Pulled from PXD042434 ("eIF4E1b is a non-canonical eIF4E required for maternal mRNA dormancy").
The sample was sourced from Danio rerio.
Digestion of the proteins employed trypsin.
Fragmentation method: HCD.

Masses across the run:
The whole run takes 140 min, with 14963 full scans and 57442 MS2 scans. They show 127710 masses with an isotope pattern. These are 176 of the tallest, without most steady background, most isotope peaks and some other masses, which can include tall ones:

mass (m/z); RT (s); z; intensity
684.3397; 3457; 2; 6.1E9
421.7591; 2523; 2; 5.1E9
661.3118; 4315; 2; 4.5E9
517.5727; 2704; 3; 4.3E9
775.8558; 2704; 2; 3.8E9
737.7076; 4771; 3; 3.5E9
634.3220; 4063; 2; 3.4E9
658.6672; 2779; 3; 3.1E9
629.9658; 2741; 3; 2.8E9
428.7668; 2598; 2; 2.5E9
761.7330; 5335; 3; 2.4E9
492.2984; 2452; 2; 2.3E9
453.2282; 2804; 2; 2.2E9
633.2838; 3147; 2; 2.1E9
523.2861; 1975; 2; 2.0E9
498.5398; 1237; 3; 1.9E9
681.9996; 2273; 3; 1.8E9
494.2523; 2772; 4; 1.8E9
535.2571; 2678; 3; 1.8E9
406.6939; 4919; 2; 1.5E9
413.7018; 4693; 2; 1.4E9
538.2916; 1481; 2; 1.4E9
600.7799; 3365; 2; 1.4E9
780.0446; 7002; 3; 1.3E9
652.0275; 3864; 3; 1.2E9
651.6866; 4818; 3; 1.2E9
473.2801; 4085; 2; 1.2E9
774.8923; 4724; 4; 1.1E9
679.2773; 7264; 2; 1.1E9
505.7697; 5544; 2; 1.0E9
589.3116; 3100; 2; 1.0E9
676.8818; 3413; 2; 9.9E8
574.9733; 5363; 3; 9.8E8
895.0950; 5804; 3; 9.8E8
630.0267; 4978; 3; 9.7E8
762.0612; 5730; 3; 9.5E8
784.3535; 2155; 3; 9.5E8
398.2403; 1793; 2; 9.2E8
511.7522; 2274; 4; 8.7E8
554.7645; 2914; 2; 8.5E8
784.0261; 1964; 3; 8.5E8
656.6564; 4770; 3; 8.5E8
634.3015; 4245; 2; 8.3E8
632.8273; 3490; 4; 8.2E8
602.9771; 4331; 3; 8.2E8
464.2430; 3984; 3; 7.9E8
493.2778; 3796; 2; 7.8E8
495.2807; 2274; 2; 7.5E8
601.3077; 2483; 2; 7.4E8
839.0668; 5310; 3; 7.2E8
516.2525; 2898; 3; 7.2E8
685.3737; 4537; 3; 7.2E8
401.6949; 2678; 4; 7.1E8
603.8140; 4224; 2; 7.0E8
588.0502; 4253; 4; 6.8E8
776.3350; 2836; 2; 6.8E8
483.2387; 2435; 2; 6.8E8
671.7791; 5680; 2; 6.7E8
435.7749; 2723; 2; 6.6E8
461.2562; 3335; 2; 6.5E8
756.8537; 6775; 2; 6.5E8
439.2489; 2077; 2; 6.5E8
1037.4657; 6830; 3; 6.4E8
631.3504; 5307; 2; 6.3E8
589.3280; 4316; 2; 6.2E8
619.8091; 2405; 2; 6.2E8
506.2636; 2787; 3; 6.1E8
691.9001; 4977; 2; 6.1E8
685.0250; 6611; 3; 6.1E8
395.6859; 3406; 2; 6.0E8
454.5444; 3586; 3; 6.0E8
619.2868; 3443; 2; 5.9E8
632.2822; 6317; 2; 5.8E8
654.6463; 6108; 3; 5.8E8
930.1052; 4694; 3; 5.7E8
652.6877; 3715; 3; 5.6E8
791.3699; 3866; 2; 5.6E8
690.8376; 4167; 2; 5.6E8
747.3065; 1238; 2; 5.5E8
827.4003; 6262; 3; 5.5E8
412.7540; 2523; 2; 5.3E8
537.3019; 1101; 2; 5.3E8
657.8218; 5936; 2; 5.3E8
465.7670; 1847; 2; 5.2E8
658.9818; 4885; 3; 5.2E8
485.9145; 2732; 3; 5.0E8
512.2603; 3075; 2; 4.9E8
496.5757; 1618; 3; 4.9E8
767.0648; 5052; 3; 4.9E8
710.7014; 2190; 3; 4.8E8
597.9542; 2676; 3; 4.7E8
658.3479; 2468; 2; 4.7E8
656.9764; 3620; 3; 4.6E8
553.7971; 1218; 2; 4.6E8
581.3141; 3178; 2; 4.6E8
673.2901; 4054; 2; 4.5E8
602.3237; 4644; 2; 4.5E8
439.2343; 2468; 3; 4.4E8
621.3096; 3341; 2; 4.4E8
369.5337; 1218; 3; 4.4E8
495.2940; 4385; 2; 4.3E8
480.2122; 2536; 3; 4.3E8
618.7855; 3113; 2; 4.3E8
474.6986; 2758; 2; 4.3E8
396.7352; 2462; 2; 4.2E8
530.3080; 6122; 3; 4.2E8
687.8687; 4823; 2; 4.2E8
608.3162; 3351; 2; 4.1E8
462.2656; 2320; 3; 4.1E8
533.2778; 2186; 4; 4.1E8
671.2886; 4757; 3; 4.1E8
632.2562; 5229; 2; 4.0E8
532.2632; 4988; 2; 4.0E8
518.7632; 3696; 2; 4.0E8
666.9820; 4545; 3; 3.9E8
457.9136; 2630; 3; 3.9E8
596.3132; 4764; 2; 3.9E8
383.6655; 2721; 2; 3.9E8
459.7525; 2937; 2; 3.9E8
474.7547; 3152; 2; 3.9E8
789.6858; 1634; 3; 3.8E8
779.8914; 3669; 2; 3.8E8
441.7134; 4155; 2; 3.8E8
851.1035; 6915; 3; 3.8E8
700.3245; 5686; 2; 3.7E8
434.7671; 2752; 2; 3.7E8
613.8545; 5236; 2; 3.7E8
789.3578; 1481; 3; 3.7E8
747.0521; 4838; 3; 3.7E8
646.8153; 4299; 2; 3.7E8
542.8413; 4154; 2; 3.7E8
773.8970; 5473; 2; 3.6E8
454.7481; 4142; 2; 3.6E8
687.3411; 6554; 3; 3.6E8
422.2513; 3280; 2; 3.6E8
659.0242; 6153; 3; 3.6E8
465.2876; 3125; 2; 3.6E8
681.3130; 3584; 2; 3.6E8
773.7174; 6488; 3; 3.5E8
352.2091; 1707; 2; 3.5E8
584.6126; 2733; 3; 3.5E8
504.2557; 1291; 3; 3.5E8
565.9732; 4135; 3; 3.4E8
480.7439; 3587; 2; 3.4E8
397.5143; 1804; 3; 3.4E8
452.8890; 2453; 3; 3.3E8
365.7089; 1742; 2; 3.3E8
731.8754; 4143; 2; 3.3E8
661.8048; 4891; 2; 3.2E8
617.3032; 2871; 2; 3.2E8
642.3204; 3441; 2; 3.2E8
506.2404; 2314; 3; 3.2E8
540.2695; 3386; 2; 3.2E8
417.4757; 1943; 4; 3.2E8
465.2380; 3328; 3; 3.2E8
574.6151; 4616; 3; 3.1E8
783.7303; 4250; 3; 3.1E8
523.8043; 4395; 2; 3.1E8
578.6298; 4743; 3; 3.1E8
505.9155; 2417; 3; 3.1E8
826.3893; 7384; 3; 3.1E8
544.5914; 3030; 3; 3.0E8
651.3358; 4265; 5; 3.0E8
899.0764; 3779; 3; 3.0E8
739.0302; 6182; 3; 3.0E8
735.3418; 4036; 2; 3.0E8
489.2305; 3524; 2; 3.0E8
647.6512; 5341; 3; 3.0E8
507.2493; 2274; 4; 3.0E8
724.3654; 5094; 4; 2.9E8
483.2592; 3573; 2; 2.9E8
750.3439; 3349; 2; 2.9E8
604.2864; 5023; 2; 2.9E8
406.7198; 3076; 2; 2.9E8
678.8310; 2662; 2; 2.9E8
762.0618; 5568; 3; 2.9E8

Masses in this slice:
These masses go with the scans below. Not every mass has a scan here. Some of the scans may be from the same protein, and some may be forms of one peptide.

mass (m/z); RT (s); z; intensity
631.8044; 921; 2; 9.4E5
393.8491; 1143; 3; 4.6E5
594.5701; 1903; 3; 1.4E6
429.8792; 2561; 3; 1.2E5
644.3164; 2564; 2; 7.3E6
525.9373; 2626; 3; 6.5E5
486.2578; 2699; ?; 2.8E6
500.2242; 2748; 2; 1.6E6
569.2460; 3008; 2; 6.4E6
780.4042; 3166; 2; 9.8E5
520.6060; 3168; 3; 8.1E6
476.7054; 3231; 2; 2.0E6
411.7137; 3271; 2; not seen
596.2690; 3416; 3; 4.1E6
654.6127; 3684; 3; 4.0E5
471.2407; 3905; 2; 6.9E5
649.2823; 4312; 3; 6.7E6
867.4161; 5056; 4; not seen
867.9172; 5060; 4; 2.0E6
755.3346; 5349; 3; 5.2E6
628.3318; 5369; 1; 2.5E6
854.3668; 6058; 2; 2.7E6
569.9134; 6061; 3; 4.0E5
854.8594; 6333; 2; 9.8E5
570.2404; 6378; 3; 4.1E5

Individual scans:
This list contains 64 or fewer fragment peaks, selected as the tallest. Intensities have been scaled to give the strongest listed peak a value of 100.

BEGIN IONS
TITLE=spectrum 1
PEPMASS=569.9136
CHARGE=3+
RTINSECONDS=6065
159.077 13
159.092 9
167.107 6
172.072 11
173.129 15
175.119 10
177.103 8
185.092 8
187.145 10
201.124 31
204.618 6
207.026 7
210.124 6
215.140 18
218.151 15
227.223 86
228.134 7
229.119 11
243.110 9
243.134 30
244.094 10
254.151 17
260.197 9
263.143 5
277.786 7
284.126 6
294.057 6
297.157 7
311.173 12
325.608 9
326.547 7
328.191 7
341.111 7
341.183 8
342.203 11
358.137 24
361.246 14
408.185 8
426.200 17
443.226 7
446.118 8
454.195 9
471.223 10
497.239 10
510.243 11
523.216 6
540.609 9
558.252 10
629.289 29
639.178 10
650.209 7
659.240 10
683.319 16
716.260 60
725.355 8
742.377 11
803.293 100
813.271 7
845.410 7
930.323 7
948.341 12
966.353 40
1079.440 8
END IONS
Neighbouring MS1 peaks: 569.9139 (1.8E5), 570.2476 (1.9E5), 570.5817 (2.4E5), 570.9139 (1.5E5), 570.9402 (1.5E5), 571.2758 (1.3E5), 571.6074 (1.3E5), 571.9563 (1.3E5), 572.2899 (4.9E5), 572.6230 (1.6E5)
What each peak is: 260.197 = y2 +LK; 361.246 = y3 +T; 510.243 = y4 +C[+45.9877]; 659.240 = y5 +C[+45.9877]; 716.260 = y6 +G; 803.293 = y7 +S; 966.353 = y8 +Y; 1079.440 = y9 +I; 159.077 = b2 +AS; 443.226 = b5 +LNG; 629.289 = b7 +AD; 742.377 = b8 +I; 948.341 = y8-H2O; 254.151 = b3-H2O; 426.200 = b5-NH3; 497.239 = b6-NH3; 725.355 = b8-NH3; 172.072 = NG internal; 173.129 = SL-CO internal; 187.145 = TL-CO internal; 201.124 = SL internal; 207.026 = GC[+45.9877] internal; 215.140 = TL internal; 228.134 = LN internal; 229.119 = DI internal; 243.110 = NGA internal; 244.094 = GAD internal; 294.057 = SGC[+45.9877] internal; 358.137 = NGAD internal
Best match: ASLNGADIYSGC[+45.9877]C[+45.9877]TLK
Estimated confidence: fairly confident
Protein: Heterogeneous nuclear ribonucleoprotein L (hnrnpl, Q7ZW09)

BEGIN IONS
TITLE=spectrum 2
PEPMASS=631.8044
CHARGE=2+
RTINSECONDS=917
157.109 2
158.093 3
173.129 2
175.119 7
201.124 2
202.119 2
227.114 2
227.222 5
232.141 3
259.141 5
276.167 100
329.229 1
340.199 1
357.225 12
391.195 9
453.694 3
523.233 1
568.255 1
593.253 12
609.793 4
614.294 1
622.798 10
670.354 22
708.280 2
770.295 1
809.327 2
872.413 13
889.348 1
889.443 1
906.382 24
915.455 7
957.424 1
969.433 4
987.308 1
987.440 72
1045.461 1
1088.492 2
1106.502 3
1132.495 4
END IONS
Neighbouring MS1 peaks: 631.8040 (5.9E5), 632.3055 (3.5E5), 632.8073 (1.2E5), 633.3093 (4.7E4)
What each peak is: 175.119 = y1 +R; 276.167 = y2 +T; 391.195 = y3 +D; 593.253 = y5 +SD; 708.280 = y6 +D; 809.327 = y7 +T; 906.382 = y8 +P; 453.694 = y8^2; 201.124 = b2 +IS; 357.225 = b3 +R; 670.354 = b6 +PTD; 872.413 = b8 +SD; 987.440 = b9 +D; 1088.492 = b10 +T; 157.109 = y1-H2O; 158.093 = y1-NH3; 259.141 = y2-NH3; 889.348 = y8-NH3; 1045.461 = y9-NH3; 523.233 = y9-NH3^2; 1132.495 = y10-NH3; 340.199 = b3-NH3; 969.433 = b9-H2O; 173.129 = a2; 329.229 = a3; 622.798 = p-H2O^2
Best match: ISRPTDSDDTR
Estimated confidence: confident
Protein: Heterogeneous nuclear ribonucleoprotein L (hnrnpl, Q7ZW09)

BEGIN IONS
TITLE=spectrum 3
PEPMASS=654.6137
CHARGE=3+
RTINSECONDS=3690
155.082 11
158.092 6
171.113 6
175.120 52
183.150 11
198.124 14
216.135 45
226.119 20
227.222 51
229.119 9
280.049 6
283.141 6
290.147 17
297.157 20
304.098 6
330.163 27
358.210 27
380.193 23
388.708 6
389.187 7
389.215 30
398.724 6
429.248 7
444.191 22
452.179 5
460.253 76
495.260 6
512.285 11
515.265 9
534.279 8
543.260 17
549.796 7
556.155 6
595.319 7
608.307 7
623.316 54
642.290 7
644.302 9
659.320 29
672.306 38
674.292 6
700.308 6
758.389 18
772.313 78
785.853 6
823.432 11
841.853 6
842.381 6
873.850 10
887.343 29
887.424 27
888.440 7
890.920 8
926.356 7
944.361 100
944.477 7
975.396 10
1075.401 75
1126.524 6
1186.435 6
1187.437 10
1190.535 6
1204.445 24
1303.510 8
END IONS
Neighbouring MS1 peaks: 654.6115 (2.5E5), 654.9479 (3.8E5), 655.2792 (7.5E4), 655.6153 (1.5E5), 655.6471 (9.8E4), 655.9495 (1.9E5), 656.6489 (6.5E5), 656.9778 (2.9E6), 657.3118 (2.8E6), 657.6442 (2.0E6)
What each peak is: 175.120 = y1 +R; 290.147 = y2 +D; 389.215 = y3 +V; 460.253 = y4 +A; 623.316 = y5 +Y; 772.313 = y6 +C[+45.9877]; 887.343 = y7 +D; 944.361 = y8 +G; 1075.401 = y9 +M; 1204.445 = y10 +E; 1303.510 = y11 +V; 873.850 = y16^2; 216.135 = b2 +SK; 512.285 = b6; 659.320 = b7 +M[+15.9949]; 330.163 = b7^2; 758.389 = b8 +V; 887.424 = b9 +E; 158.092 = y1-NH3; 926.356 = y8-H2O; 1186.435 = y10-H2O; 841.853 = y16-CH4SO^2; 198.124 = b2-H2O; 495.260 = b6-NH3; 595.319 = b7-CH4SO; 642.290 = b7-NH3; 823.432 = b9-CH4SO; 1126.524 = b12-CH4SO; 155.082 = PG internal; 171.113 = AV internal; 226.119 = PGA internal; 229.119 = VE internal; 297.157 = PGAA internal; 304.098 = MGD internal; 389.187 = AAM[+15.9949]V internal; 444.191 = PGAAM[+15.9949] internal; 543.260 = PGAAM[+15.9949]V internal
Best match: SKPGAAM[+15.9949]VEMGDC[+45.9877]YAVDR
Estimated confidence: fairly confident
Protein: Heterogeneous nuclear ribonucleoprotein L (hnrnpl, Q7ZW09)

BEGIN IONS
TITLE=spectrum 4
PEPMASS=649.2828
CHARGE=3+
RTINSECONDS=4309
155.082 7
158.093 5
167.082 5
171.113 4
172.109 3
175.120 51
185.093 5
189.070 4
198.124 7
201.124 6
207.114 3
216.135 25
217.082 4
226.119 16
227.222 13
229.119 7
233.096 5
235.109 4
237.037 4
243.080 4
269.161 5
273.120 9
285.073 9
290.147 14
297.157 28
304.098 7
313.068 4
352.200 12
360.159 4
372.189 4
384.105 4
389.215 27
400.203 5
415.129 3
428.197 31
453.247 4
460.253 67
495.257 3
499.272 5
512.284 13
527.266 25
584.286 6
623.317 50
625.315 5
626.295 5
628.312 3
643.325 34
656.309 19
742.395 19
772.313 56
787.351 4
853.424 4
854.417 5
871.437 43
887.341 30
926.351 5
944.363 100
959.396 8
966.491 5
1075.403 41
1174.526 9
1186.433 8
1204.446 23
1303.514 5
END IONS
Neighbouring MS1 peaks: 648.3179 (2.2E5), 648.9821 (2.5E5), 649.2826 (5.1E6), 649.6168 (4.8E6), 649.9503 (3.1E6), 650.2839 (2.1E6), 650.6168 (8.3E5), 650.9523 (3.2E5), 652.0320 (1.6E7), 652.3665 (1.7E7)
Relative to scan 3, this peptide measures about 15.99 Da lighter. The peaks in common include that scan's y4, y5, y6, y7, y8, y9, y10 and y11. Moved by the same mass: that scan's b7 to 643.325, b8 to 742.395, b9 to 871.437.
What each peak is: 175.120 = y1 +R; 290.147 = y2 +D; 389.215 = y3 +V; 460.253 = y4 +A; 623.317 = y5 +Y; 772.313 = y6 +C[+45.9877]; 887.341 = y7 +D; 944.363 = y8 +G; 1075.403 = y9 +M; 1204.446 = y10 +E; 1303.514 = y11 +V; 216.135 = b2 +SK; 512.284 = b6; 643.325 = b7 +M; 742.395 = b8 +V; 871.437 = b9 +E; 1174.526 = b12 +MGD; 158.093 = y1-NH3; 273.120 = y2-NH3; 372.189 = y3-NH3; 926.351 = y8-H2O; 1186.433 = y10-H2O; 198.124 = b2-H2O; 352.200 = b4-H2O; 495.257 = b6-NH3; 625.315 = b7-H2O; 626.295 = b7-NH3; 853.424 = b9-H2O; 854.417 = b9-NH3; 155.082 = PG internal; 171.113 = AV internal; 189.070 = MG internal; 201.124 = VE-CO internal; 207.114 = YA-CO internal; 226.119 = PGA internal; 229.119 = VE internal; 235.109 = YA internal; 285.073 = C[+45.9877]Y-CO internal; 297.157 = PGAA internal; 304.098 = MGD internal; 313.068 = C[+45.9877]Y internal; 360.159 = MVE internal; 384.105 = C[+45.9877]YA internal; 428.197 = PGAAM internal; 527.266 = PGAAMV internal
Best match: SKPGAAMVEMGDC[+45.9877]YAVDR
Estimated confidence: fairly confident
Protein: Heterogeneous nuclear ribonucleoprotein L (hnrnpl, Q7ZW09)

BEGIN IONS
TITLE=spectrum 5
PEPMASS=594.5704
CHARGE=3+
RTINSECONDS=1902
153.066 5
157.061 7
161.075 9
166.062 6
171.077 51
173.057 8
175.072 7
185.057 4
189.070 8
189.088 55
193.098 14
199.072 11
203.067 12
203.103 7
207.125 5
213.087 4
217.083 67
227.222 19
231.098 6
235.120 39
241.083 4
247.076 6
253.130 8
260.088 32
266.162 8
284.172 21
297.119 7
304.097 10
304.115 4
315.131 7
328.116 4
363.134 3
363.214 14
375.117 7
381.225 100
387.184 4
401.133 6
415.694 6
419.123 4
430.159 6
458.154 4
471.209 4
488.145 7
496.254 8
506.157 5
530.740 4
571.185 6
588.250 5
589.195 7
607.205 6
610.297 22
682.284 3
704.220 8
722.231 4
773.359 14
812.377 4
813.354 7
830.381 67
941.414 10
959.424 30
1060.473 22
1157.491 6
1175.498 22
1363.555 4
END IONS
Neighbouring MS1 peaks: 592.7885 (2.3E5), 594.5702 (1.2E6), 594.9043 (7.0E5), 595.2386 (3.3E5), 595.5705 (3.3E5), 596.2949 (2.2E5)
What each peak is: 284.172 = y2 +HK; 381.225 = y3 +P; 496.254 = y4 +D; 610.297 = y5 +N; 773.359 = y6 +Y; 387.184 = y6^2; 830.381 = y7 +G; 415.694 = y7^2; 959.424 = y8 +E; 1060.473 = y9 +T; 530.740 = y9^2; 1175.498 = y10 +D; 588.250 = y10^2; 1363.555 = y12 +GM; 682.284 = y12^2; 217.083 = b2 +TD; 304.115 = b3 +S; 607.205 = b6 +DGM; 722.231 = b7 +D; 266.162 = y2-H2O; 363.214 = y3-H2O; 812.377 = y7-H2O; 813.354 = y7-NH3; 941.414 = y8-H2O; 471.209 = y8-H2O^2; 1157.491 = y10-H2O; 199.072 = b2-H2O; 401.133 = b4-H2O; 458.154 = b5-H2O; 589.195 = b6-H2O; 704.220 = b7-H2O; 189.088 = a2; 161.075 = GM-CO internal; 173.057 = DG internal; 175.072 = DS-CO internal; 185.057 = DS-H2O internal; 189.070 = GM internal; 203.067 = DS internal; 203.103 = TE-CO internal; 207.125 = PH-CO internal; 213.087 = DP internal; 231.098 = TE internal; 235.120 = PH internal; 247.076 = MD internal; 260.088 = SDG internal; 304.097 = DGM internal; 375.117 = DSDG internal; 419.123 = DGMD internal
Best match: TDSDGMDTEGYNDPHK
Estimated confidence: confident
Protein: Heterogeneous nuclear ribonucleoprotein L (hnrnpl, Q7ZW09)

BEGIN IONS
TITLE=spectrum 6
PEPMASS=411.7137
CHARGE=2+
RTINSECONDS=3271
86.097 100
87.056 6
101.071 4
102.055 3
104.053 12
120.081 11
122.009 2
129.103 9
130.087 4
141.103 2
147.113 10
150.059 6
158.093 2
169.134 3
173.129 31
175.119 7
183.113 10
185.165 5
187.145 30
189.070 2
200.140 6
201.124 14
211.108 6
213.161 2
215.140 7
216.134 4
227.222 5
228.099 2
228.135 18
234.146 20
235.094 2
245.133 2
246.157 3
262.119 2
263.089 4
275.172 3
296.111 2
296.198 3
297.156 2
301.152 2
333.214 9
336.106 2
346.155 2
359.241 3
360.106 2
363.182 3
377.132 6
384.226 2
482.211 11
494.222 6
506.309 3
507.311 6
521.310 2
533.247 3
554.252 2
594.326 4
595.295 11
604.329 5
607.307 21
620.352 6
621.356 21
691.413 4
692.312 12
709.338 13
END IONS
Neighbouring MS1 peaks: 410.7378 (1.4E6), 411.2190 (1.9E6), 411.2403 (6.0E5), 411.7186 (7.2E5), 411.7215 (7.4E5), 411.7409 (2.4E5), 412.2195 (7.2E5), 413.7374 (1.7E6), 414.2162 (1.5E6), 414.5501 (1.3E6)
What each peak is: 147.113 = y1 +K; 234.146 = y2 +S; 333.214 = y3 +V; 482.211 = y4 +C[+45.9877]; 595.295 = y5 +L; 709.338 = y6 +N; 228.135 = b2 +LN; 129.103 = y1-H2O; 130.087 = y1-NH3; 216.134 = y2-H2O; 692.312 = y6-NH3; 211.108 = b2-NH3; 200.140 = a2; 235.094 = LC[+45.9877]-CO internal; 263.089 = LC[+45.9877] internal; 336.106 = C[+45.9877]VS internal; 377.132 = NLC[+45.9877] internal; 86.097 = imm L/I; 87.056 = imm N
Best match: LNLC[+45.9877]VSK
Estimated confidence: fairly confident
Protein: a variant or close relative of Heterogeneous nuclear ribonucleoprotein L (hnrnpl, Q7ZW09)

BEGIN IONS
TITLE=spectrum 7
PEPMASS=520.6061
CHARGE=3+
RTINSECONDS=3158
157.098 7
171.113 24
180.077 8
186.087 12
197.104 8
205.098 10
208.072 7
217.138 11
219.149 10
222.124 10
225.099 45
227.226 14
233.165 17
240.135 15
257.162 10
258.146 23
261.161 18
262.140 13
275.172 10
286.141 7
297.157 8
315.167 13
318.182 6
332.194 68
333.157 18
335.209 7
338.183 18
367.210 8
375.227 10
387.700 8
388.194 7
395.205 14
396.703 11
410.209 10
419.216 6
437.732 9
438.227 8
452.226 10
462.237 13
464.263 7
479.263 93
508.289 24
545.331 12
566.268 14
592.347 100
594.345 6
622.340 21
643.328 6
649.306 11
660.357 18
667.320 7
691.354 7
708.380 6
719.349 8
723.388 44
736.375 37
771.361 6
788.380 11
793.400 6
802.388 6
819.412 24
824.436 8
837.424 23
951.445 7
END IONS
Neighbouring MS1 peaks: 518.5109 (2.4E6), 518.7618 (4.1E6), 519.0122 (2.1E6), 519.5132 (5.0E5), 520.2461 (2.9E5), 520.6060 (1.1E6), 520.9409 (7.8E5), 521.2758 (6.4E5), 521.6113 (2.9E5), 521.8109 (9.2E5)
What each peak is: 275.172 = y2 +QK; 332.194 = y3 +G; 479.263 = y4 +F; 240.135 = y4^2; 592.347 = y5 +L; 723.388 = y6 +M; 824.436 = y7 +T; 171.113 = b2 +AV; 258.146 = b3 +S; 395.205 = b4 +H; 508.289 = b5 +L; 736.375 = b7 +NN; 837.424 = b8 +T; 419.216 = b8^2; 643.328 = b12^2; 257.162 = y2-H2O; 315.167 = y3-NH3; 462.237 = y4-NH3; 719.349 = b7-NH3; 819.412 = b8-H2O; 410.209 = b8-H2O^2; 951.445 = b9-NH3; 367.210 = a4; 708.380 = a7; 186.087 = GQ internal; 197.104 = SH-CO internal; 205.098 = FG internal; 225.099 = SH internal; 233.165 = LF-CO internal; 261.161 = LF internal; 318.182 = LFG internal; 333.157 = FGQ internal; 338.183 = SHL internal; 452.226 = SHLN internal
Best match: AVSHLNNTMLFGQK
Estimated confidence: confident
Protein: Heterogeneous nuclear ribonucleoprotein L (hnrnpl, Q7ZW09)

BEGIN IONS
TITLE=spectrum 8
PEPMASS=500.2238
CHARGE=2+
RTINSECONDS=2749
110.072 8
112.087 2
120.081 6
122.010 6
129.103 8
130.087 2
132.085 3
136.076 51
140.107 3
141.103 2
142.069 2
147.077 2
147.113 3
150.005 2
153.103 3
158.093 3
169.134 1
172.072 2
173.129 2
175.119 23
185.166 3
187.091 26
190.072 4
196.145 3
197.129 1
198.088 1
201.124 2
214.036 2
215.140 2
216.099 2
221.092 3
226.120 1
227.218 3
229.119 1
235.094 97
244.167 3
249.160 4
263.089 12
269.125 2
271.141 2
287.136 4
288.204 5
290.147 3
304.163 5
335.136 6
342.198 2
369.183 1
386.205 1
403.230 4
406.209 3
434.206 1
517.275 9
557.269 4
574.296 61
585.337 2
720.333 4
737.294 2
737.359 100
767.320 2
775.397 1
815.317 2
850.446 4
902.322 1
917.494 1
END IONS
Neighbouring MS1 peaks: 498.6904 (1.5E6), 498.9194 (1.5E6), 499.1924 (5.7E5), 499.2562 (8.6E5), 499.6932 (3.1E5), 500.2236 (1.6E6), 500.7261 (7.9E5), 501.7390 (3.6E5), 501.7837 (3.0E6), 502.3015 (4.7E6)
What each peak is: 175.119 = y1 +R; 304.163 = y2 +E; 403.230 = y3 +V; 517.275 = y4 +N; 574.296 = y5 +G; 737.359 = y6 +Y; 369.183 = y6^2; 850.446 = y7 +L; 263.089 = b2 +C[+45.9877]L; 158.093 = y1-NH3; 287.136 = y2-NH3; 386.205 = y3-NH3; 557.269 = y5-NH3; 720.333 = y6-NH3; 122.010 = a1; 235.094 = a2; 172.072 = GN internal; 201.124 = VE-CO internal; 221.092 = YG internal; 229.119 = VE internal; 271.141 = GNV internal; 335.136 = YGN internal; 434.206 = YGNV internal; 112.087 = imm R-NH3; 136.076 = imm Y
Best match: C[+45.9877]LYGNVER
Estimated confidence: fairly confident
Protein: Heterogeneous nuclear ribonucleoprotein L (hnrnpl, Q7ZW09)

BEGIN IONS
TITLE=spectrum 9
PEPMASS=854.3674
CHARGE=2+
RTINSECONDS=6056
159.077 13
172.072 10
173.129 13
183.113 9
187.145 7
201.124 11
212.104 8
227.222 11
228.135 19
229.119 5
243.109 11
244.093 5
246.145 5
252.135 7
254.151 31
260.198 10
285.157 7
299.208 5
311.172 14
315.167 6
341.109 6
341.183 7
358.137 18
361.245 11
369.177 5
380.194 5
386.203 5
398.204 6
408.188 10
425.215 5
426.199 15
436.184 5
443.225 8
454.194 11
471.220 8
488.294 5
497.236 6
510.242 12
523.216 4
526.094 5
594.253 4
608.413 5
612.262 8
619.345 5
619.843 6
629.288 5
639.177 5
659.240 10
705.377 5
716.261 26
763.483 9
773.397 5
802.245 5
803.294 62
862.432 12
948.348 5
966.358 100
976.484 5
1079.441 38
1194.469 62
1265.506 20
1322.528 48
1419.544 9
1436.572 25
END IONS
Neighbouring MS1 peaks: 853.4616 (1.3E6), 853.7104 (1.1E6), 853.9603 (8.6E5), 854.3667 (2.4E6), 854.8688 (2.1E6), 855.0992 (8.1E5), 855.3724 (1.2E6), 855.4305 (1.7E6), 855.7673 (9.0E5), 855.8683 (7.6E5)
Same neutral mass as scan 1, in a different charge state and at about the same time. The peaks in common include that scan's y2, y3, y4, y5, y6, y7, y8 and y9.
What each peak is: 260.198 = y2 +LK; 361.245 = y3 +T; 510.242 = y4 +C[+45.9877]; 659.240 = y5 +C[+45.9877]; 716.261 = y6 +G; 803.294 = y7 +S; 966.358 = y8 +Y; 1079.441 = y9 +I; 1194.469 = y10 +D; 1265.506 = y11 +A; 1322.528 = y12 +G; 1436.572 = y13 +N; 159.077 = b2 +AS; 386.203 = b4 +LN; 443.225 = b5 +G; 629.288 = b7 +AD; 948.348 = y8-H2O; 1419.544 = y13-NH3; 254.151 = b3-H2O; 369.177 = b4-NH3; 425.215 = b5-H2O; 426.199 = b5-NH3; 497.236 = b6-NH3; 612.262 = b7-NH3; 172.072 = NG internal; 173.129 = SL-CO internal; 183.113 = SL-H2O internal; 201.124 = SL internal; 228.135 = LN internal; 229.119 = DI internal; 243.109 = NGA internal; 244.093 = GAD internal; 285.157 = LNG internal; 315.167 = SLN internal; 358.137 = NGAD internal
Best match: ASLNGADIYSGC[+45.9877]C[+45.9877]TLK
Estimated confidence: fairly confident
Protein: Heterogeneous nuclear ribonucleoprotein L (hnrnpl, Q7ZW09)

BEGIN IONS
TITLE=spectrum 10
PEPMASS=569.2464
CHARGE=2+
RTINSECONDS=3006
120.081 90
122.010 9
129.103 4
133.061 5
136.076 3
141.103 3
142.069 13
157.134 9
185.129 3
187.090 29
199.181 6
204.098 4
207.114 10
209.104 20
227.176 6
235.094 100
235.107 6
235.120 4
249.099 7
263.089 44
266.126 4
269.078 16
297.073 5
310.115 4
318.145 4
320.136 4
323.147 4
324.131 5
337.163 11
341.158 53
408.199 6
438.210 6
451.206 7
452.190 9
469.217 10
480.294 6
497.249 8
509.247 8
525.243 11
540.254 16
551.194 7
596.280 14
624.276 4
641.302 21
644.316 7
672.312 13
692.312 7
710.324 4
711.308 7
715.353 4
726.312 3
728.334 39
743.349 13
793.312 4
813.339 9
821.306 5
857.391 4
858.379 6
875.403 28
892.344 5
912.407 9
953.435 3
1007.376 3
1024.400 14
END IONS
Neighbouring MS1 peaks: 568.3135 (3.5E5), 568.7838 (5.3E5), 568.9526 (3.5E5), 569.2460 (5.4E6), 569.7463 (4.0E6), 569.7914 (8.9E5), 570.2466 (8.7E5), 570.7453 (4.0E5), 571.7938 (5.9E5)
What each peak is: 133.061 = y1 +N; 204.098 = y2 +A; 341.158 = y3 +H; 469.217 = y4 +Q; 540.254 = y5 +A; 641.302 = y6 +T; 728.334 = y7 +S; 875.403 = y8 +F; 438.210 = y8^2; 1024.400 = y9 +C[+45.9877]; 263.089 = b2 +LC[+45.9877]; 323.147 = y3-H2O; 324.131 = y3-NH3; 451.206 = y4-H2O; 452.190 = y4-NH3; 624.276 = y6-NH3; 710.324 = y7-H2O; 711.308 = y7-NH3; 857.391 = y8-H2O; 858.379 = y8-NH3; 1007.376 = y9-NH3; 235.094 = a2; 207.114 = FS-CO internal; 209.104 = HA internal; 235.107 = FS internal; 266.126 = QH internal; 269.078 = C[+45.9877]F-CO internal; 297.073 = C[+45.9877]F internal; 337.163 = AQH internal; 408.199 = AQHA internal; 120.081 = imm F
Best match: LC[+45.9877]FSTAQHAN
Estimated confidence: fairly confident
Protein: Heterogeneous nuclear ribonucleoprotein L (hnrnpl, Q7ZW09)

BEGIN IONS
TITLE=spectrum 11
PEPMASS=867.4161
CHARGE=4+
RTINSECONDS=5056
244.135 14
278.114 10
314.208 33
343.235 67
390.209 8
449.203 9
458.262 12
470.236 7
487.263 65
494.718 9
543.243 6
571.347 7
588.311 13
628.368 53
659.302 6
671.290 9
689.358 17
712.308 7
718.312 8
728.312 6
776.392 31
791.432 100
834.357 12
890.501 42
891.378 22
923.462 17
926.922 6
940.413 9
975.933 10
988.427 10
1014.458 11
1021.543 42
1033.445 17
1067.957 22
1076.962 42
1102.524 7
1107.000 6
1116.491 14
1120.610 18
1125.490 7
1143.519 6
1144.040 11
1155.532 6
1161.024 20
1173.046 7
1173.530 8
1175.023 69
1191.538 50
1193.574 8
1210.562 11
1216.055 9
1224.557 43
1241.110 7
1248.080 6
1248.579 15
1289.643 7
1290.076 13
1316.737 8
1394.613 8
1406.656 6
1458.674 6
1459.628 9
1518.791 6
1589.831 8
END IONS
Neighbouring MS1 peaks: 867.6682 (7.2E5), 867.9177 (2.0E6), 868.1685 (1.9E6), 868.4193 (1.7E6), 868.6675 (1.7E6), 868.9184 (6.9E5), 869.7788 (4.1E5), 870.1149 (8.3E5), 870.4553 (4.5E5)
What each peak is: no ion series assigned
Best match: no reliable match

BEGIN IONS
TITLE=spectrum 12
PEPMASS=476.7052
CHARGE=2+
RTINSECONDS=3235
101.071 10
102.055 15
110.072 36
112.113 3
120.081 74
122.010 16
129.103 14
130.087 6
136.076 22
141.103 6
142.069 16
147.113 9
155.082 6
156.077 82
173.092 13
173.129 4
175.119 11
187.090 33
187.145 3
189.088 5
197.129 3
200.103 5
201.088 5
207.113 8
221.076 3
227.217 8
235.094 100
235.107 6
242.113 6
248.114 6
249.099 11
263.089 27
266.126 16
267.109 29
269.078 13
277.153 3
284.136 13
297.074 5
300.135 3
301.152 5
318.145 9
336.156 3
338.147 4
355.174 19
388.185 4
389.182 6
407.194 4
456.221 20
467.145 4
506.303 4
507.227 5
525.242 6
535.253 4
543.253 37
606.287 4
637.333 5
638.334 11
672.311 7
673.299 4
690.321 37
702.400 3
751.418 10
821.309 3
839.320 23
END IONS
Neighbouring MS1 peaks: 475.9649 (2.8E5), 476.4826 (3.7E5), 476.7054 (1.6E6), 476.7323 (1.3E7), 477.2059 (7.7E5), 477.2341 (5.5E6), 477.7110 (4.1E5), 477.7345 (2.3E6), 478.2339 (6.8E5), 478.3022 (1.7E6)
Relative to scan 10, this peptide measures about 185.08 Da lighter. Recurring here: that scan's b2. Shifted by that mass: scan 10's y3 to 156.077 (y1 here), y4 to 284.136 (y2 here), y5 to 355.174 (y3 here), y6 to 456.221 (y4 here), y7 to 543.253 (y5 here).
What each peak is: 156.077 = y1 +H; 284.136 = y2 +Q; 355.174 = y3 +A; 456.221 = y4 +T; 543.253 = y5 +S; 690.321 = y6 +F; 839.320 = y7 +C[+45.9877]; 263.089 = b2 +LC[+45.9877]; 266.126 = y2-H2O; 267.109 = y2-NH3; 338.147 = y3-NH3; 525.242 = y5-H2O; 672.311 = y6-H2O; 673.299 = y6-NH3; 821.309 = y7-H2O; 235.094 = a2; 155.082 = TA-H2O internal; 173.092 = TA internal; 189.088 = ST internal; 200.103 = AQ internal; 207.113 = FS-CO internal; 235.107 = FS internal; 269.078 = C[+45.9877]F-CO internal; 297.074 = C[+45.9877]F internal; 301.152 = TAQ internal; 318.145 = FST-H2O internal; 336.156 = FST internal; 388.185 = STAQ internal; 407.194 = FSTA internal; 101.071 = imm Q; 110.072 = imm H; 120.081 = imm F
Best match: LC[+45.9877]FSTAQH
Estimated confidence: fairly confident
Protein: Heterogeneous nuclear ribonucleoprotein L (hnrnpl, Q7ZW09)

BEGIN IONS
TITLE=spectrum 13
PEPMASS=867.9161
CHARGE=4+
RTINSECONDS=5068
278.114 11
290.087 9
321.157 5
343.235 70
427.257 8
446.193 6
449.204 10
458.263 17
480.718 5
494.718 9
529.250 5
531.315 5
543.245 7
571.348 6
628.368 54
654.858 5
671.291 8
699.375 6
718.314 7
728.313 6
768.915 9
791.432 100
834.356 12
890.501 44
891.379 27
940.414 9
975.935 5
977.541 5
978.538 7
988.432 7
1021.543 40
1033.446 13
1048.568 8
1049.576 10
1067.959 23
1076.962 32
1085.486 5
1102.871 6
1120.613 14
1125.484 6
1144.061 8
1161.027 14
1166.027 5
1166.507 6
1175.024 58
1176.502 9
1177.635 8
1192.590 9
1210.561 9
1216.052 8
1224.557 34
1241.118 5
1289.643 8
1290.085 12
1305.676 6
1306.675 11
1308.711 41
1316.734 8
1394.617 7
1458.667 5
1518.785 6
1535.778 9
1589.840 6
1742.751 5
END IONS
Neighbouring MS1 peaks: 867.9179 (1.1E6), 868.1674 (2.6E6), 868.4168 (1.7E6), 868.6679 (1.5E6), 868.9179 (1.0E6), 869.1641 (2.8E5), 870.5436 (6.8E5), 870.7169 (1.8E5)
What each peak is: 343.235 = y3 +PVK; 458.263 = y4 +D; 571.348 = y5 +L; 628.368 = y6 +G; 791.432 = y7 +Y; 890.501 = y8 +V; 1021.543 = y9 +M; 1120.613 = y10 +V; 1316.734 = y12 +PV; 1518.785 = y14 +DS; 1589.840 = y15 +A; 1144.061 = y21^2; 1192.590 = y22^2 +P; 1241.118 = y23^2 +P; 1289.643 = y24^2 +P; 278.114 = b3 +YGG; 834.356 = b8; 891.379 = b9 +G; 446.193 = b9^2; 988.432 = b10 +P; 494.718 = b10^2; 1085.486 = b11 +P; 543.245 = b11^2; 1394.617 = b14 +PPD; 1742.751 = b17 +YNA; 940.414 = b18^2 +H; 975.935 = b19^2 +A; 1033.446 = b20^2 +D; 1076.962 = b21^2 +S; 718.314 = b21^3; 1125.484 = b22^2 +P; 1175.024 = b23^2 +V; 1224.557 = b24^2 +V; 1290.085 = b25^2 +M; 1067.959 = b21-H2O^2; 1166.027 = b23-H2O^2; 1166.507 = b23-NH3^2; 1216.052 = b24-NH3^2; 449.204 = YGLD internal
Best match: YGGAQYGHGPPPPDYNAHADSPVVMVYGLDPVK
Estimated confidence: confident
Protein: Heterogeneous nuclear ribonucleoprotein L (hnrnpl, Q7ZW09)

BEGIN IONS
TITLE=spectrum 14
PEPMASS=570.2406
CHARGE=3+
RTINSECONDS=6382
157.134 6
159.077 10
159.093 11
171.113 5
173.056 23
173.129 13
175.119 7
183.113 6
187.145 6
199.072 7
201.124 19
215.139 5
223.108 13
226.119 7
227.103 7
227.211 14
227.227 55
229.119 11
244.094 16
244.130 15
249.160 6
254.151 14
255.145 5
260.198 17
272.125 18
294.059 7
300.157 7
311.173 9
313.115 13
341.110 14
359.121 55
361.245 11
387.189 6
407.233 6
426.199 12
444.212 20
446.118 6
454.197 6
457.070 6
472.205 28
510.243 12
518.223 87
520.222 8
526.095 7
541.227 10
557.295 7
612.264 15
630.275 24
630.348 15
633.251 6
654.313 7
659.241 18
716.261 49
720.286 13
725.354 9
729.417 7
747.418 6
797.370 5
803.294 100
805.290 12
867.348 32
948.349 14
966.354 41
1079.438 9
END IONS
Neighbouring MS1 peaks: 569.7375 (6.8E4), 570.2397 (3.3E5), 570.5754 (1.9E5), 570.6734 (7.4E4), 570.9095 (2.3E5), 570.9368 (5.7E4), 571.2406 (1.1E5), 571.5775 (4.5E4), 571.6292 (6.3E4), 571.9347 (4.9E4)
Compared with scan 9, this peptide measures about 0.98 Da heavier. The peaks in common include that scan's y2, y3, y4, y5, y6, y7, y8 and y9. Shifted by that mass: that scan's b4 to 387.189, b5 to 444.212, b7 to 630.275.
What each peak is: 260.198 = y2 +LK; 361.245 = y3 +T; 510.243 = y4 +C[+45.9877]; 659.241 = y5 +C[+45.9877]; 716.261 = y6 +G; 803.294 = y7 +S; 966.354 = y8 +Y; 1079.438 = y9 +I; 633.251 = y11^2 +AD; 159.077 = b2 +AS; 387.189 = b4 +LN[+0.9840]; 444.212 = b5 +G; 630.275 = b7 +AD; 948.349 = y8-H2O; 254.151 = b3-H2O; 426.199 = b5-H2O; 612.264 = b7-H2O; 725.354 = b8-H2O; 244.094 = N[+0.9840]GA internal; 294.059 = SGC[+45.9877] internal; 300.157 = ADI internal; 359.121 = N[+0.9840]GAD internal; 457.070 = GC[+45.9877]C[+45.9877]T internal
Best match: ASLN[+0.9840]GADIYSGC[+45.9877]C[+45.9877]TLK
Estimated confidence: fairly confident
Protein: Heterogeneous nuclear ribonucleoprotein L (hnrnpl, Q7ZW09)

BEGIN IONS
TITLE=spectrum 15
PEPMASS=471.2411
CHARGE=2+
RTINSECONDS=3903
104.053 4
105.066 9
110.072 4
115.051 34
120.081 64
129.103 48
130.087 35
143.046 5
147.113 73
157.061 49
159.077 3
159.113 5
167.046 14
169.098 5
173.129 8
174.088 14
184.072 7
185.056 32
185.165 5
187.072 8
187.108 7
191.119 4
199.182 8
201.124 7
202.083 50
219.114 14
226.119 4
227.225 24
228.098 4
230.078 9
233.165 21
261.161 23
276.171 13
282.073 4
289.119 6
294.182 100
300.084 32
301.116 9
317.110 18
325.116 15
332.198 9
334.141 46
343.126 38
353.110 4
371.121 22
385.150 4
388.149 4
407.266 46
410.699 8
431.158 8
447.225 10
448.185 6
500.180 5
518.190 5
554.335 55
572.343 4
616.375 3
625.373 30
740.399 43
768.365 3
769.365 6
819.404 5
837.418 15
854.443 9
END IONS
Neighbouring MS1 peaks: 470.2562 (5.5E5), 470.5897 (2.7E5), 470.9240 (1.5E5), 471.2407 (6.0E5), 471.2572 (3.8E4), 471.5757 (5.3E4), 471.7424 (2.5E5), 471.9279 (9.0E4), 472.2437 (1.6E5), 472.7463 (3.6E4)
What each peak is: 147.113 = y1 +K; 294.182 = y2 +F; 407.266 = y3 +L; 554.335 = y4 +F; 625.373 = y5 +A; 740.399 = y6 +D; 854.443 = y7 +N; 202.083 = b2 +SN; 317.110 = b3 +D; 388.149 = b4 +A; 129.103 = y1-H2O; 130.087 = y1-NH3; 276.171 = y2-H2O; 837.418 = y7-NH3; 184.072 = b2-H2O; 185.056 = b2-NH3; 300.084 = b3-NH3; 371.121 = b4-NH3; 518.190 = b5-NH3; 174.088 = a2; 159.077 = DA-CO internal; 187.072 = DA internal; 191.119 = AF-CO internal; 219.114 = AF internal; 230.078 = ND internal; 233.165 = FL-CO internal; 261.161 = FL internal; 301.116 = NDA internal; 332.198 = AFL internal; 334.141 = DAF internal; 447.225 = DAFL internal; 448.185 = NDAF internal; 120.081 = imm F
Best match: SNDAFLFK
Estimated confidence: confident
Protein: Cystatin-F (cst7, A0AC58H3Y6)

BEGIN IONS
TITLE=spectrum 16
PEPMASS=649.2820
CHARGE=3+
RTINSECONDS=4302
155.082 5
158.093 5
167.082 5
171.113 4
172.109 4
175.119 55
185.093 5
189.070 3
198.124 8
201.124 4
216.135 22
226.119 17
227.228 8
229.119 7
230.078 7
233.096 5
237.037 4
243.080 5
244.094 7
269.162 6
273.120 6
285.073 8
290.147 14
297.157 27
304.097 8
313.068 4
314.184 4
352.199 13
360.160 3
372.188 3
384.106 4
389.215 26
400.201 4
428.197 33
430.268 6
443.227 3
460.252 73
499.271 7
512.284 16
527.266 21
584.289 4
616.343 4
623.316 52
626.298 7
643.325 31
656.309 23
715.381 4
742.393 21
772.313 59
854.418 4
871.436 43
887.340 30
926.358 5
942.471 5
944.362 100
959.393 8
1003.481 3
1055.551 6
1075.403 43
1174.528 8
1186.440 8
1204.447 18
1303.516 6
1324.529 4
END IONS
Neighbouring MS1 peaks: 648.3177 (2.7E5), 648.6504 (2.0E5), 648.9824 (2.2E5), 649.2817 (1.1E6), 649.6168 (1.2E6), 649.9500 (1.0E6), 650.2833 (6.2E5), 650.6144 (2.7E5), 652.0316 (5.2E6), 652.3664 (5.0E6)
The same precursor as scan 4 and at about the same time. The peaks in common include that scan's y4, y5, y6, y7, y8, y9, y10 and y11.
What each peak is: 175.119 = y1 +R; 290.147 = y2 +D; 389.215 = y3 +V; 460.252 = y4 +A; 623.316 = y5 +Y; 772.313 = y6 +C[+45.9877]; 887.340 = y7 +D; 944.362 = y8 +G; 1075.403 = y9 +M; 1204.447 = y10 +E; 1303.516 = y11 +V; 216.135 = b2 +SK; 512.284 = b6; 643.325 = b7 +M; 742.393 = b8 +V; 871.436 = b9 +E; 1174.528 = b12 +MGD; 158.093 = y1-NH3; 273.120 = y2-NH3; 372.188 = y3-NH3; 443.227 = y4-NH3; 926.358 = y8-H2O; 1186.440 = y10-H2O; 198.124 = b2-H2O; 352.199 = b4-H2O; 626.298 = b7-NH3; 155.082 = PG internal; 171.113 = AV internal; 189.070 = MG internal; 201.124 = VE-CO internal; 226.119 = PGA internal; 229.119 = VE internal; 285.073 = C[+45.9877]Y-CO internal; 297.157 = PGAA internal; 304.097 = MGD internal; 313.068 = C[+45.9877]Y internal; 360.160 = MVE internal; 384.106 = C[+45.9877]YA internal; 428.197 = PGAAM internal; 527.266 = PGAAMV internal
Best match: SKPGAAMVEMGDC[+45.9877]YAVDR
Estimated confidence: fairly confident
Protein: Heterogeneous nuclear ribonucleoprotein L (hnrnpl, Q7ZW09)

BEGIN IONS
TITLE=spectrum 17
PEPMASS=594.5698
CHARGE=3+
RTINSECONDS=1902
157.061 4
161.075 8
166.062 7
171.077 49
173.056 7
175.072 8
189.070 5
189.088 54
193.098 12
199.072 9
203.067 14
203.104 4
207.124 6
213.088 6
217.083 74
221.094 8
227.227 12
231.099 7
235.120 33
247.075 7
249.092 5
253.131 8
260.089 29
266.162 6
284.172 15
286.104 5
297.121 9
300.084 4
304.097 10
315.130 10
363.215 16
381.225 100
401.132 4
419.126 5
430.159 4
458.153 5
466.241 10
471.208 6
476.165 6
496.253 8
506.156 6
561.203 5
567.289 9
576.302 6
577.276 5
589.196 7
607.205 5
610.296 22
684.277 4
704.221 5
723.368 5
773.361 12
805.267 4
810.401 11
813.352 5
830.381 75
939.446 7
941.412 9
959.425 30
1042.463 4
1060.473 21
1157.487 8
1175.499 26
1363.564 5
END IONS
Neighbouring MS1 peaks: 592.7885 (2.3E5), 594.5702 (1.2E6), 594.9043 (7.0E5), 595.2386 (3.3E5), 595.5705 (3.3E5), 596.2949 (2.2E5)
Same precursor as scan 5 and at about the same time. Shared peaks include scan 5's y4, y5, y6, y7, y8, y9, y10 and y12.
What each peak is: 284.172 = y2 +HK; 381.225 = y3 +P; 496.253 = y4 +D; 610.296 = y5 +N; 773.361 = y6 +Y; 830.381 = y7 +G; 959.425 = y8 +E; 1060.473 = y9 +T; 1175.499 = y10 +D; 1363.564 = y12 +GM; 217.083 = b2 +TD; 476.165 = b5 +SDG; 607.205 = b6 +M; 266.162 = y2-H2O; 363.215 = y3-H2O; 813.352 = y7-NH3; 941.412 = y8-H2O; 471.208 = y8-H2O^2; 1042.463 = y9-H2O; 1157.487 = y10-H2O; 199.072 = b2-H2O; 286.104 = b3-H2O; 401.132 = b4-H2O; 458.153 = b5-H2O; 589.196 = b6-H2O; 704.221 = b7-H2O; 805.267 = b8-H2O; 189.088 = a2; 161.075 = GM-CO internal; 173.056 = DG internal; 175.072 = DS-CO internal; 189.070 = GM internal; 193.098 = GY-CO internal; 203.067 = DS internal; 203.104 = TE-CO internal; 207.124 = PH-CO internal; 213.088 = DP internal; 221.094 = GY internal; 231.099 = TE internal; 235.120 = PH internal; 247.075 = MD internal; 260.089 = SDG internal; 304.097 = DGM internal; 419.126 = DGMD internal
Best match: TDSDGMDTEGYNDPHK
Estimated confidence: confident
Protein: Heterogeneous nuclear ribonucleoprotein L (hnrnpl, Q7ZW09)

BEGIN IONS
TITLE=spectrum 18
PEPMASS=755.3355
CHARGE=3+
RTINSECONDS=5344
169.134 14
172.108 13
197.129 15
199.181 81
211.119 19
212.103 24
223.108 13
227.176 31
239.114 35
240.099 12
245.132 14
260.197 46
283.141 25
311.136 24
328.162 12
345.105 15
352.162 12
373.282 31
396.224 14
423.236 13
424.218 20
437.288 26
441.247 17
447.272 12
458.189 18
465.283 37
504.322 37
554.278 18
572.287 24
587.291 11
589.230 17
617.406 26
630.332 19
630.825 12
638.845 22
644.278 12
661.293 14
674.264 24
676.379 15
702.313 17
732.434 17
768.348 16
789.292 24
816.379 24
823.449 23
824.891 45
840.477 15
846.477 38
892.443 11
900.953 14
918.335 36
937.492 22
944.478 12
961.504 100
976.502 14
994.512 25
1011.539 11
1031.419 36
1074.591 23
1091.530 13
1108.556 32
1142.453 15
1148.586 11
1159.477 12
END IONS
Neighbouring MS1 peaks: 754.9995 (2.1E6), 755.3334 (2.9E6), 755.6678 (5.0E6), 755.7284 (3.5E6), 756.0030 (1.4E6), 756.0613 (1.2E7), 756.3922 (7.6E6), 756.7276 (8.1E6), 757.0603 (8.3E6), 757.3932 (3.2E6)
What each peak is: 674.264 = y6; 789.292 = y7 +D; 918.335 = y8 +E; 1031.419 = y9 +L; 1159.477 = y10 +Q; 328.162 = b3 +QQA; 441.247 = b4 +I; 572.287 = b5 +M; 1142.453 = y10-NH3; 239.114 = b2-H2O; 240.099 = b2-NH3; 311.136 = b3-NH3; 423.236 = b4-H2O; 424.218 = b4-NH3; 554.278 = b5-H2O; 283.141 = PGQ internal; 661.293 = PGQSYQ internal
Best match: QQAIMPGQSYQLEDGSC[+45.9877]SFK selected as M+1
Estimated confidence: fairly confident
Protein: Heterogeneous nuclear ribonucleoprotein L (hnrnpl, Q7ZW09)

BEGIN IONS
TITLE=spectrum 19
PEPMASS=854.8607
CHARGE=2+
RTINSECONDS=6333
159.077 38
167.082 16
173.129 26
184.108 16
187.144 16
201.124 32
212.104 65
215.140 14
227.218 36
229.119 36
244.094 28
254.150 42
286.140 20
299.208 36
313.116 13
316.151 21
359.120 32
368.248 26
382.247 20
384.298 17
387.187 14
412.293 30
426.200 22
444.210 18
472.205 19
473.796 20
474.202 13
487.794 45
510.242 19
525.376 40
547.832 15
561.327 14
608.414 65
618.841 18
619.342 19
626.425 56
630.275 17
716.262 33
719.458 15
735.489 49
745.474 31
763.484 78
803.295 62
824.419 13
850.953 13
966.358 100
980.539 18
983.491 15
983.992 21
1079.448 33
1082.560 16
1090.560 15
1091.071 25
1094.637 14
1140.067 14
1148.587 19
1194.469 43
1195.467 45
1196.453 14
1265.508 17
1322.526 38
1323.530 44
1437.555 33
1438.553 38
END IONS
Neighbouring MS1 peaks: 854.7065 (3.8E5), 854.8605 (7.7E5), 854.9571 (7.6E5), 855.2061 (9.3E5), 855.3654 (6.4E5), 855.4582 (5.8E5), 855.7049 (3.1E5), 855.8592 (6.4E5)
Same neutral mass as scan 14, in a different charge state. The peaks in common include that scan's b4, b5, b7, y4, y6, y7, y8 and y9.
What each peak is: 510.242 = y4; 716.262 = y6 +GC[+45.9877]; 803.295 = y7 +S; 966.358 = y8 +Y; 1079.448 = y9 +I; 1194.469 = y10 +D; 1265.508 = y11 +A; 1322.526 = y12 +G; 1437.555 = y13 +N[+0.9840]; 159.077 = b2 +AS; 387.187 = b4 +LN[+0.9840]; 444.210 = b5 +G; 630.275 = b7 +AD; 254.150 = b3-H2O; 426.200 = b5-H2O; 244.094 = N[+0.9840]GA internal; 286.140 = LN[+0.9840]G internal; 316.151 = SLN[+0.9840] internal; 359.120 = N[+0.9840]GAD internal; 1195.467 = y10 isotope; 1323.530 = y12 isotope; 1438.553 = y13 isotope
Best match: ASLN[+0.9840]GADIYSGC[+45.9877]C[+45.9877]TLK
Estimated confidence: fairly confident
Protein: Heterogeneous nuclear ribonucleoprotein L (hnrnpl, Q7ZW09)

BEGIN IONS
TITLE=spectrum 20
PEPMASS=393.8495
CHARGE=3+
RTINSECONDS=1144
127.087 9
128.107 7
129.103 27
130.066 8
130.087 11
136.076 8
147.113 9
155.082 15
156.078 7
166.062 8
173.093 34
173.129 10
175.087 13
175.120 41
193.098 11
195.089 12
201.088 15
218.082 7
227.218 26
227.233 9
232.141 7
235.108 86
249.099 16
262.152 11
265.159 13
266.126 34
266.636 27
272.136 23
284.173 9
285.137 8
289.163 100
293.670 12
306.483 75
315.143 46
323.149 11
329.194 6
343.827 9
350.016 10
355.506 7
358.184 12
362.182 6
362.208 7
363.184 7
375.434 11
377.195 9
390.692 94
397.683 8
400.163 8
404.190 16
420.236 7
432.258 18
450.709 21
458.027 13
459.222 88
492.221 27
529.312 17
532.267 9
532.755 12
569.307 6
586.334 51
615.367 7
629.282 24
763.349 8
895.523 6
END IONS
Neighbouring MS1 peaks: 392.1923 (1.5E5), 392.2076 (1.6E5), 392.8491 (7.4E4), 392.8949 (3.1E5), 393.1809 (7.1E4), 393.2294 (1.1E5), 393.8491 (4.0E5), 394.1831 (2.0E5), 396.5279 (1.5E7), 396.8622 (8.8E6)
What each peak is: 175.120 = y1 +R; 289.163 = y2 +N; 404.190 = y3 +N[+0.9840]; 362.182 = y5^2 +YR; 390.692 = y6^2 +G; 459.222 = y7^2 +H; 306.483 = y7^3; 532.755 = y8^2 +F; 355.506 = y8^3; 400.163 = b3 +DFH; 272.136 = y2-NH3; 763.349 = y6-NH3; 450.709 = y7-NH3^2; 235.108 = a2; 377.195 = GYR internal; 492.221 = GYRN[+0.9840] internal; 136.076 = imm Y
Best match: DFHGYRN[+0.9840]NR
Estimated confidence: confident
Protein: Heterogeneous nuclear ribonucleoprotein L (hnrnpl, Q7ZW09)

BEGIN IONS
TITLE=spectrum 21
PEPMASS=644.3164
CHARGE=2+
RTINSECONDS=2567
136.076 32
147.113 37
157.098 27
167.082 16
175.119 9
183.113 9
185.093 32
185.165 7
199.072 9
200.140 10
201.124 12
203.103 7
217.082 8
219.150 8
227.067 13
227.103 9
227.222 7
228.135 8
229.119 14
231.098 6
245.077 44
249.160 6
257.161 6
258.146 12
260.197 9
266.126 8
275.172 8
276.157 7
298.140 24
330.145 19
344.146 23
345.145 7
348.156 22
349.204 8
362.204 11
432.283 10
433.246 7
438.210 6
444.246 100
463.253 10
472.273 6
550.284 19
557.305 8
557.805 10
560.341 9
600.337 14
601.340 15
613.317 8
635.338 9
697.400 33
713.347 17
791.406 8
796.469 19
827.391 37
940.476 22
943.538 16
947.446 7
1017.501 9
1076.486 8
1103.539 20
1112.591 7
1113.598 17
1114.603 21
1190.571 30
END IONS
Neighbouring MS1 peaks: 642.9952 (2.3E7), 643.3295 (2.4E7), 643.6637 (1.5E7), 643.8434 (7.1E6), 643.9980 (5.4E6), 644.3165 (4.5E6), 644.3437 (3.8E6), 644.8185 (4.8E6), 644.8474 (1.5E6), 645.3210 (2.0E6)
What each peak is: 147.113 = y1 +K; 275.172 = y2 +Q; 362.204 = y3 +S; 463.253 = y4 +T; 550.284 = y5 +S; 713.347 = y6 +Y; 827.391 = y7 +N; 940.476 = y8 +I; 1103.539 = y9 +Y; 1190.571 = y10 +S; 185.093 = b2 +PS; 348.156 = b3 +Y; 257.161 = y2-H2O; 258.146 = y2-NH3; 167.082 = b2-H2O; 330.145 = b3-H2O; 157.098 = a2; 136.076 = imm Y
Best match: PSYINYSTSQK
Estimated confidence: confident
Protein: Heterogeneous nuclear ribonucleoprotein L (hnrnpl, Q7ZW09)

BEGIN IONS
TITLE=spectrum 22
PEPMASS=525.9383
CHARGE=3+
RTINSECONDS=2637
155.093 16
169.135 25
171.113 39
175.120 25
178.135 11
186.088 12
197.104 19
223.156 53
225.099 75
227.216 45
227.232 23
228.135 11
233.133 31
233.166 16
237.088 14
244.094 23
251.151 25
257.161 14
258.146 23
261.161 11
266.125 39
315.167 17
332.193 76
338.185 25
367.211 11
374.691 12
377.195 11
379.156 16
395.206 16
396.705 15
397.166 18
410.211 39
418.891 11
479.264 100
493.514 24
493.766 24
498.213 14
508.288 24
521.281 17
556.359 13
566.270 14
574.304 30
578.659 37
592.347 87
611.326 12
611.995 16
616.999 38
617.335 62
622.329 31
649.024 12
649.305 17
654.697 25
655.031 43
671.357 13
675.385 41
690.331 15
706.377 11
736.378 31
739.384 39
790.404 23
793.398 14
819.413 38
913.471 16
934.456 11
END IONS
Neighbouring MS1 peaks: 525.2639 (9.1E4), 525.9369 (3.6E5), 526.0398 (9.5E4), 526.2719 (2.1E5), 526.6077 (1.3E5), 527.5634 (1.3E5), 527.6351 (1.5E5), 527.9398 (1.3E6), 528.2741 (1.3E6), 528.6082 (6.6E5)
Relative to scan 7, the neutral mass is about 16.00 Da heavier. The peaks in common include scan 7's b2, b3, b4, b5, b7, y3, y4 and y5. Moved by the same mass: that scan's y6 to 739.384.
What each peak is: 332.193 = y3 +GQK; 479.264 = y4 +F; 592.347 = y5 +L; 739.384 = y6 +M[+15.9949]; 171.113 = b2 +AV; 258.146 = b3 +S; 395.206 = b4 +H; 508.288 = b5 +L; 622.329 = b6 +N; 736.378 = b7 +N; 257.161 = y2-H2O; 315.167 = y3-NH3; 675.385 = y6-CH4SO; 377.195 = b4-H2O; 819.413 = b8-H2O; 410.211 = b8-H2O^2; 367.211 = a4; 338.185 = SHL internal
Best match: AVSHLNNTM[+15.9949]LFGQK
Estimated confidence: confident
Protein: Heterogeneous nuclear ribonucleoprotein L (hnrnpl, Q7ZW09)

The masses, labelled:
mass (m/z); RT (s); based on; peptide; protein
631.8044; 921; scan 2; ISRPTDSDDTR; hnrnpl
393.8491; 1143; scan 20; DFHGYRN[+0.9840]NR; hnrnpl
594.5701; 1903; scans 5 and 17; TDSDGMDTEGYNDPHK; hnrnpl
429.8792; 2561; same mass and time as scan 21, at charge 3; PSYINYSTSQK; hnrnpl
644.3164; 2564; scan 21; PSYINYSTSQK; hnrnpl
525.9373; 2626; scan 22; AVSHLNNTM[+15.9949]LFGQK; hnrnpl
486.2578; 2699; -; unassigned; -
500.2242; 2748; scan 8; C[+45.9877]LYGNVER; hnrnpl
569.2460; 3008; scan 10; LC[+45.9877]FSTAQHAN; hnrnpl
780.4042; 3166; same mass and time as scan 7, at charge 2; AVSHLNNTMLFGQK; hnrnpl
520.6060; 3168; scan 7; AVSHLNNTMLFGQK; hnrnpl
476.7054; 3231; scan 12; LC[+45.9877]FSTAQH; hnrnpl
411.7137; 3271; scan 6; LNLC[+45.9877]VSK; a variant or close relative of hnrnpl
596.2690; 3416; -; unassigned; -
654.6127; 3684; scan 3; SKPGAAM[+15.9949]VEMGDC[+45.9877]YAVDR; hnrnpl
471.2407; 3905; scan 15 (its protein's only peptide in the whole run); SNDAFLFK; cst7 (rests on one peptide)
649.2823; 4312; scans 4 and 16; SKPGAAMVEMGDC[+45.9877]YAVDR; hnrnpl
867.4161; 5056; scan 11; unassigned; -
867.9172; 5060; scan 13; YGGAQYGHGPPPPDYNAHADSPVVMVYGLDPVK; hnrnpl
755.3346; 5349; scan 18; QQAIMPGQSYQLEDGSC[+45.9877]SFK selected as M+1; hnrnpl
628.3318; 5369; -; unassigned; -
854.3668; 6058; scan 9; ASLNGADIYSGC[+45.9877]C[+45.9877]TLK; hnrnpl
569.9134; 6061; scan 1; ASLNGADIYSGC[+45.9877]C[+45.9877]TLK; hnrnpl
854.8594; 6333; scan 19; ASLN[+0.9840]GADIYSGC[+45.9877]C[+45.9877]TLK; hnrnpl
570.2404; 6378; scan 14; ASLN[+0.9840]GADIYSGC[+45.9877]C[+45.9877]TLK; hnrnpl

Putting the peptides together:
- Scans 1, 2, 3, 4, 5, 6, 7, 8, 9, 10, 12, 13, 14, 16, 17, 18, 19, 20, 21 and 22: 13 peptides of Heterogeneous nuclear ribonucleoprotein L (hnrnpl, Q7ZW09) or of its close relatives.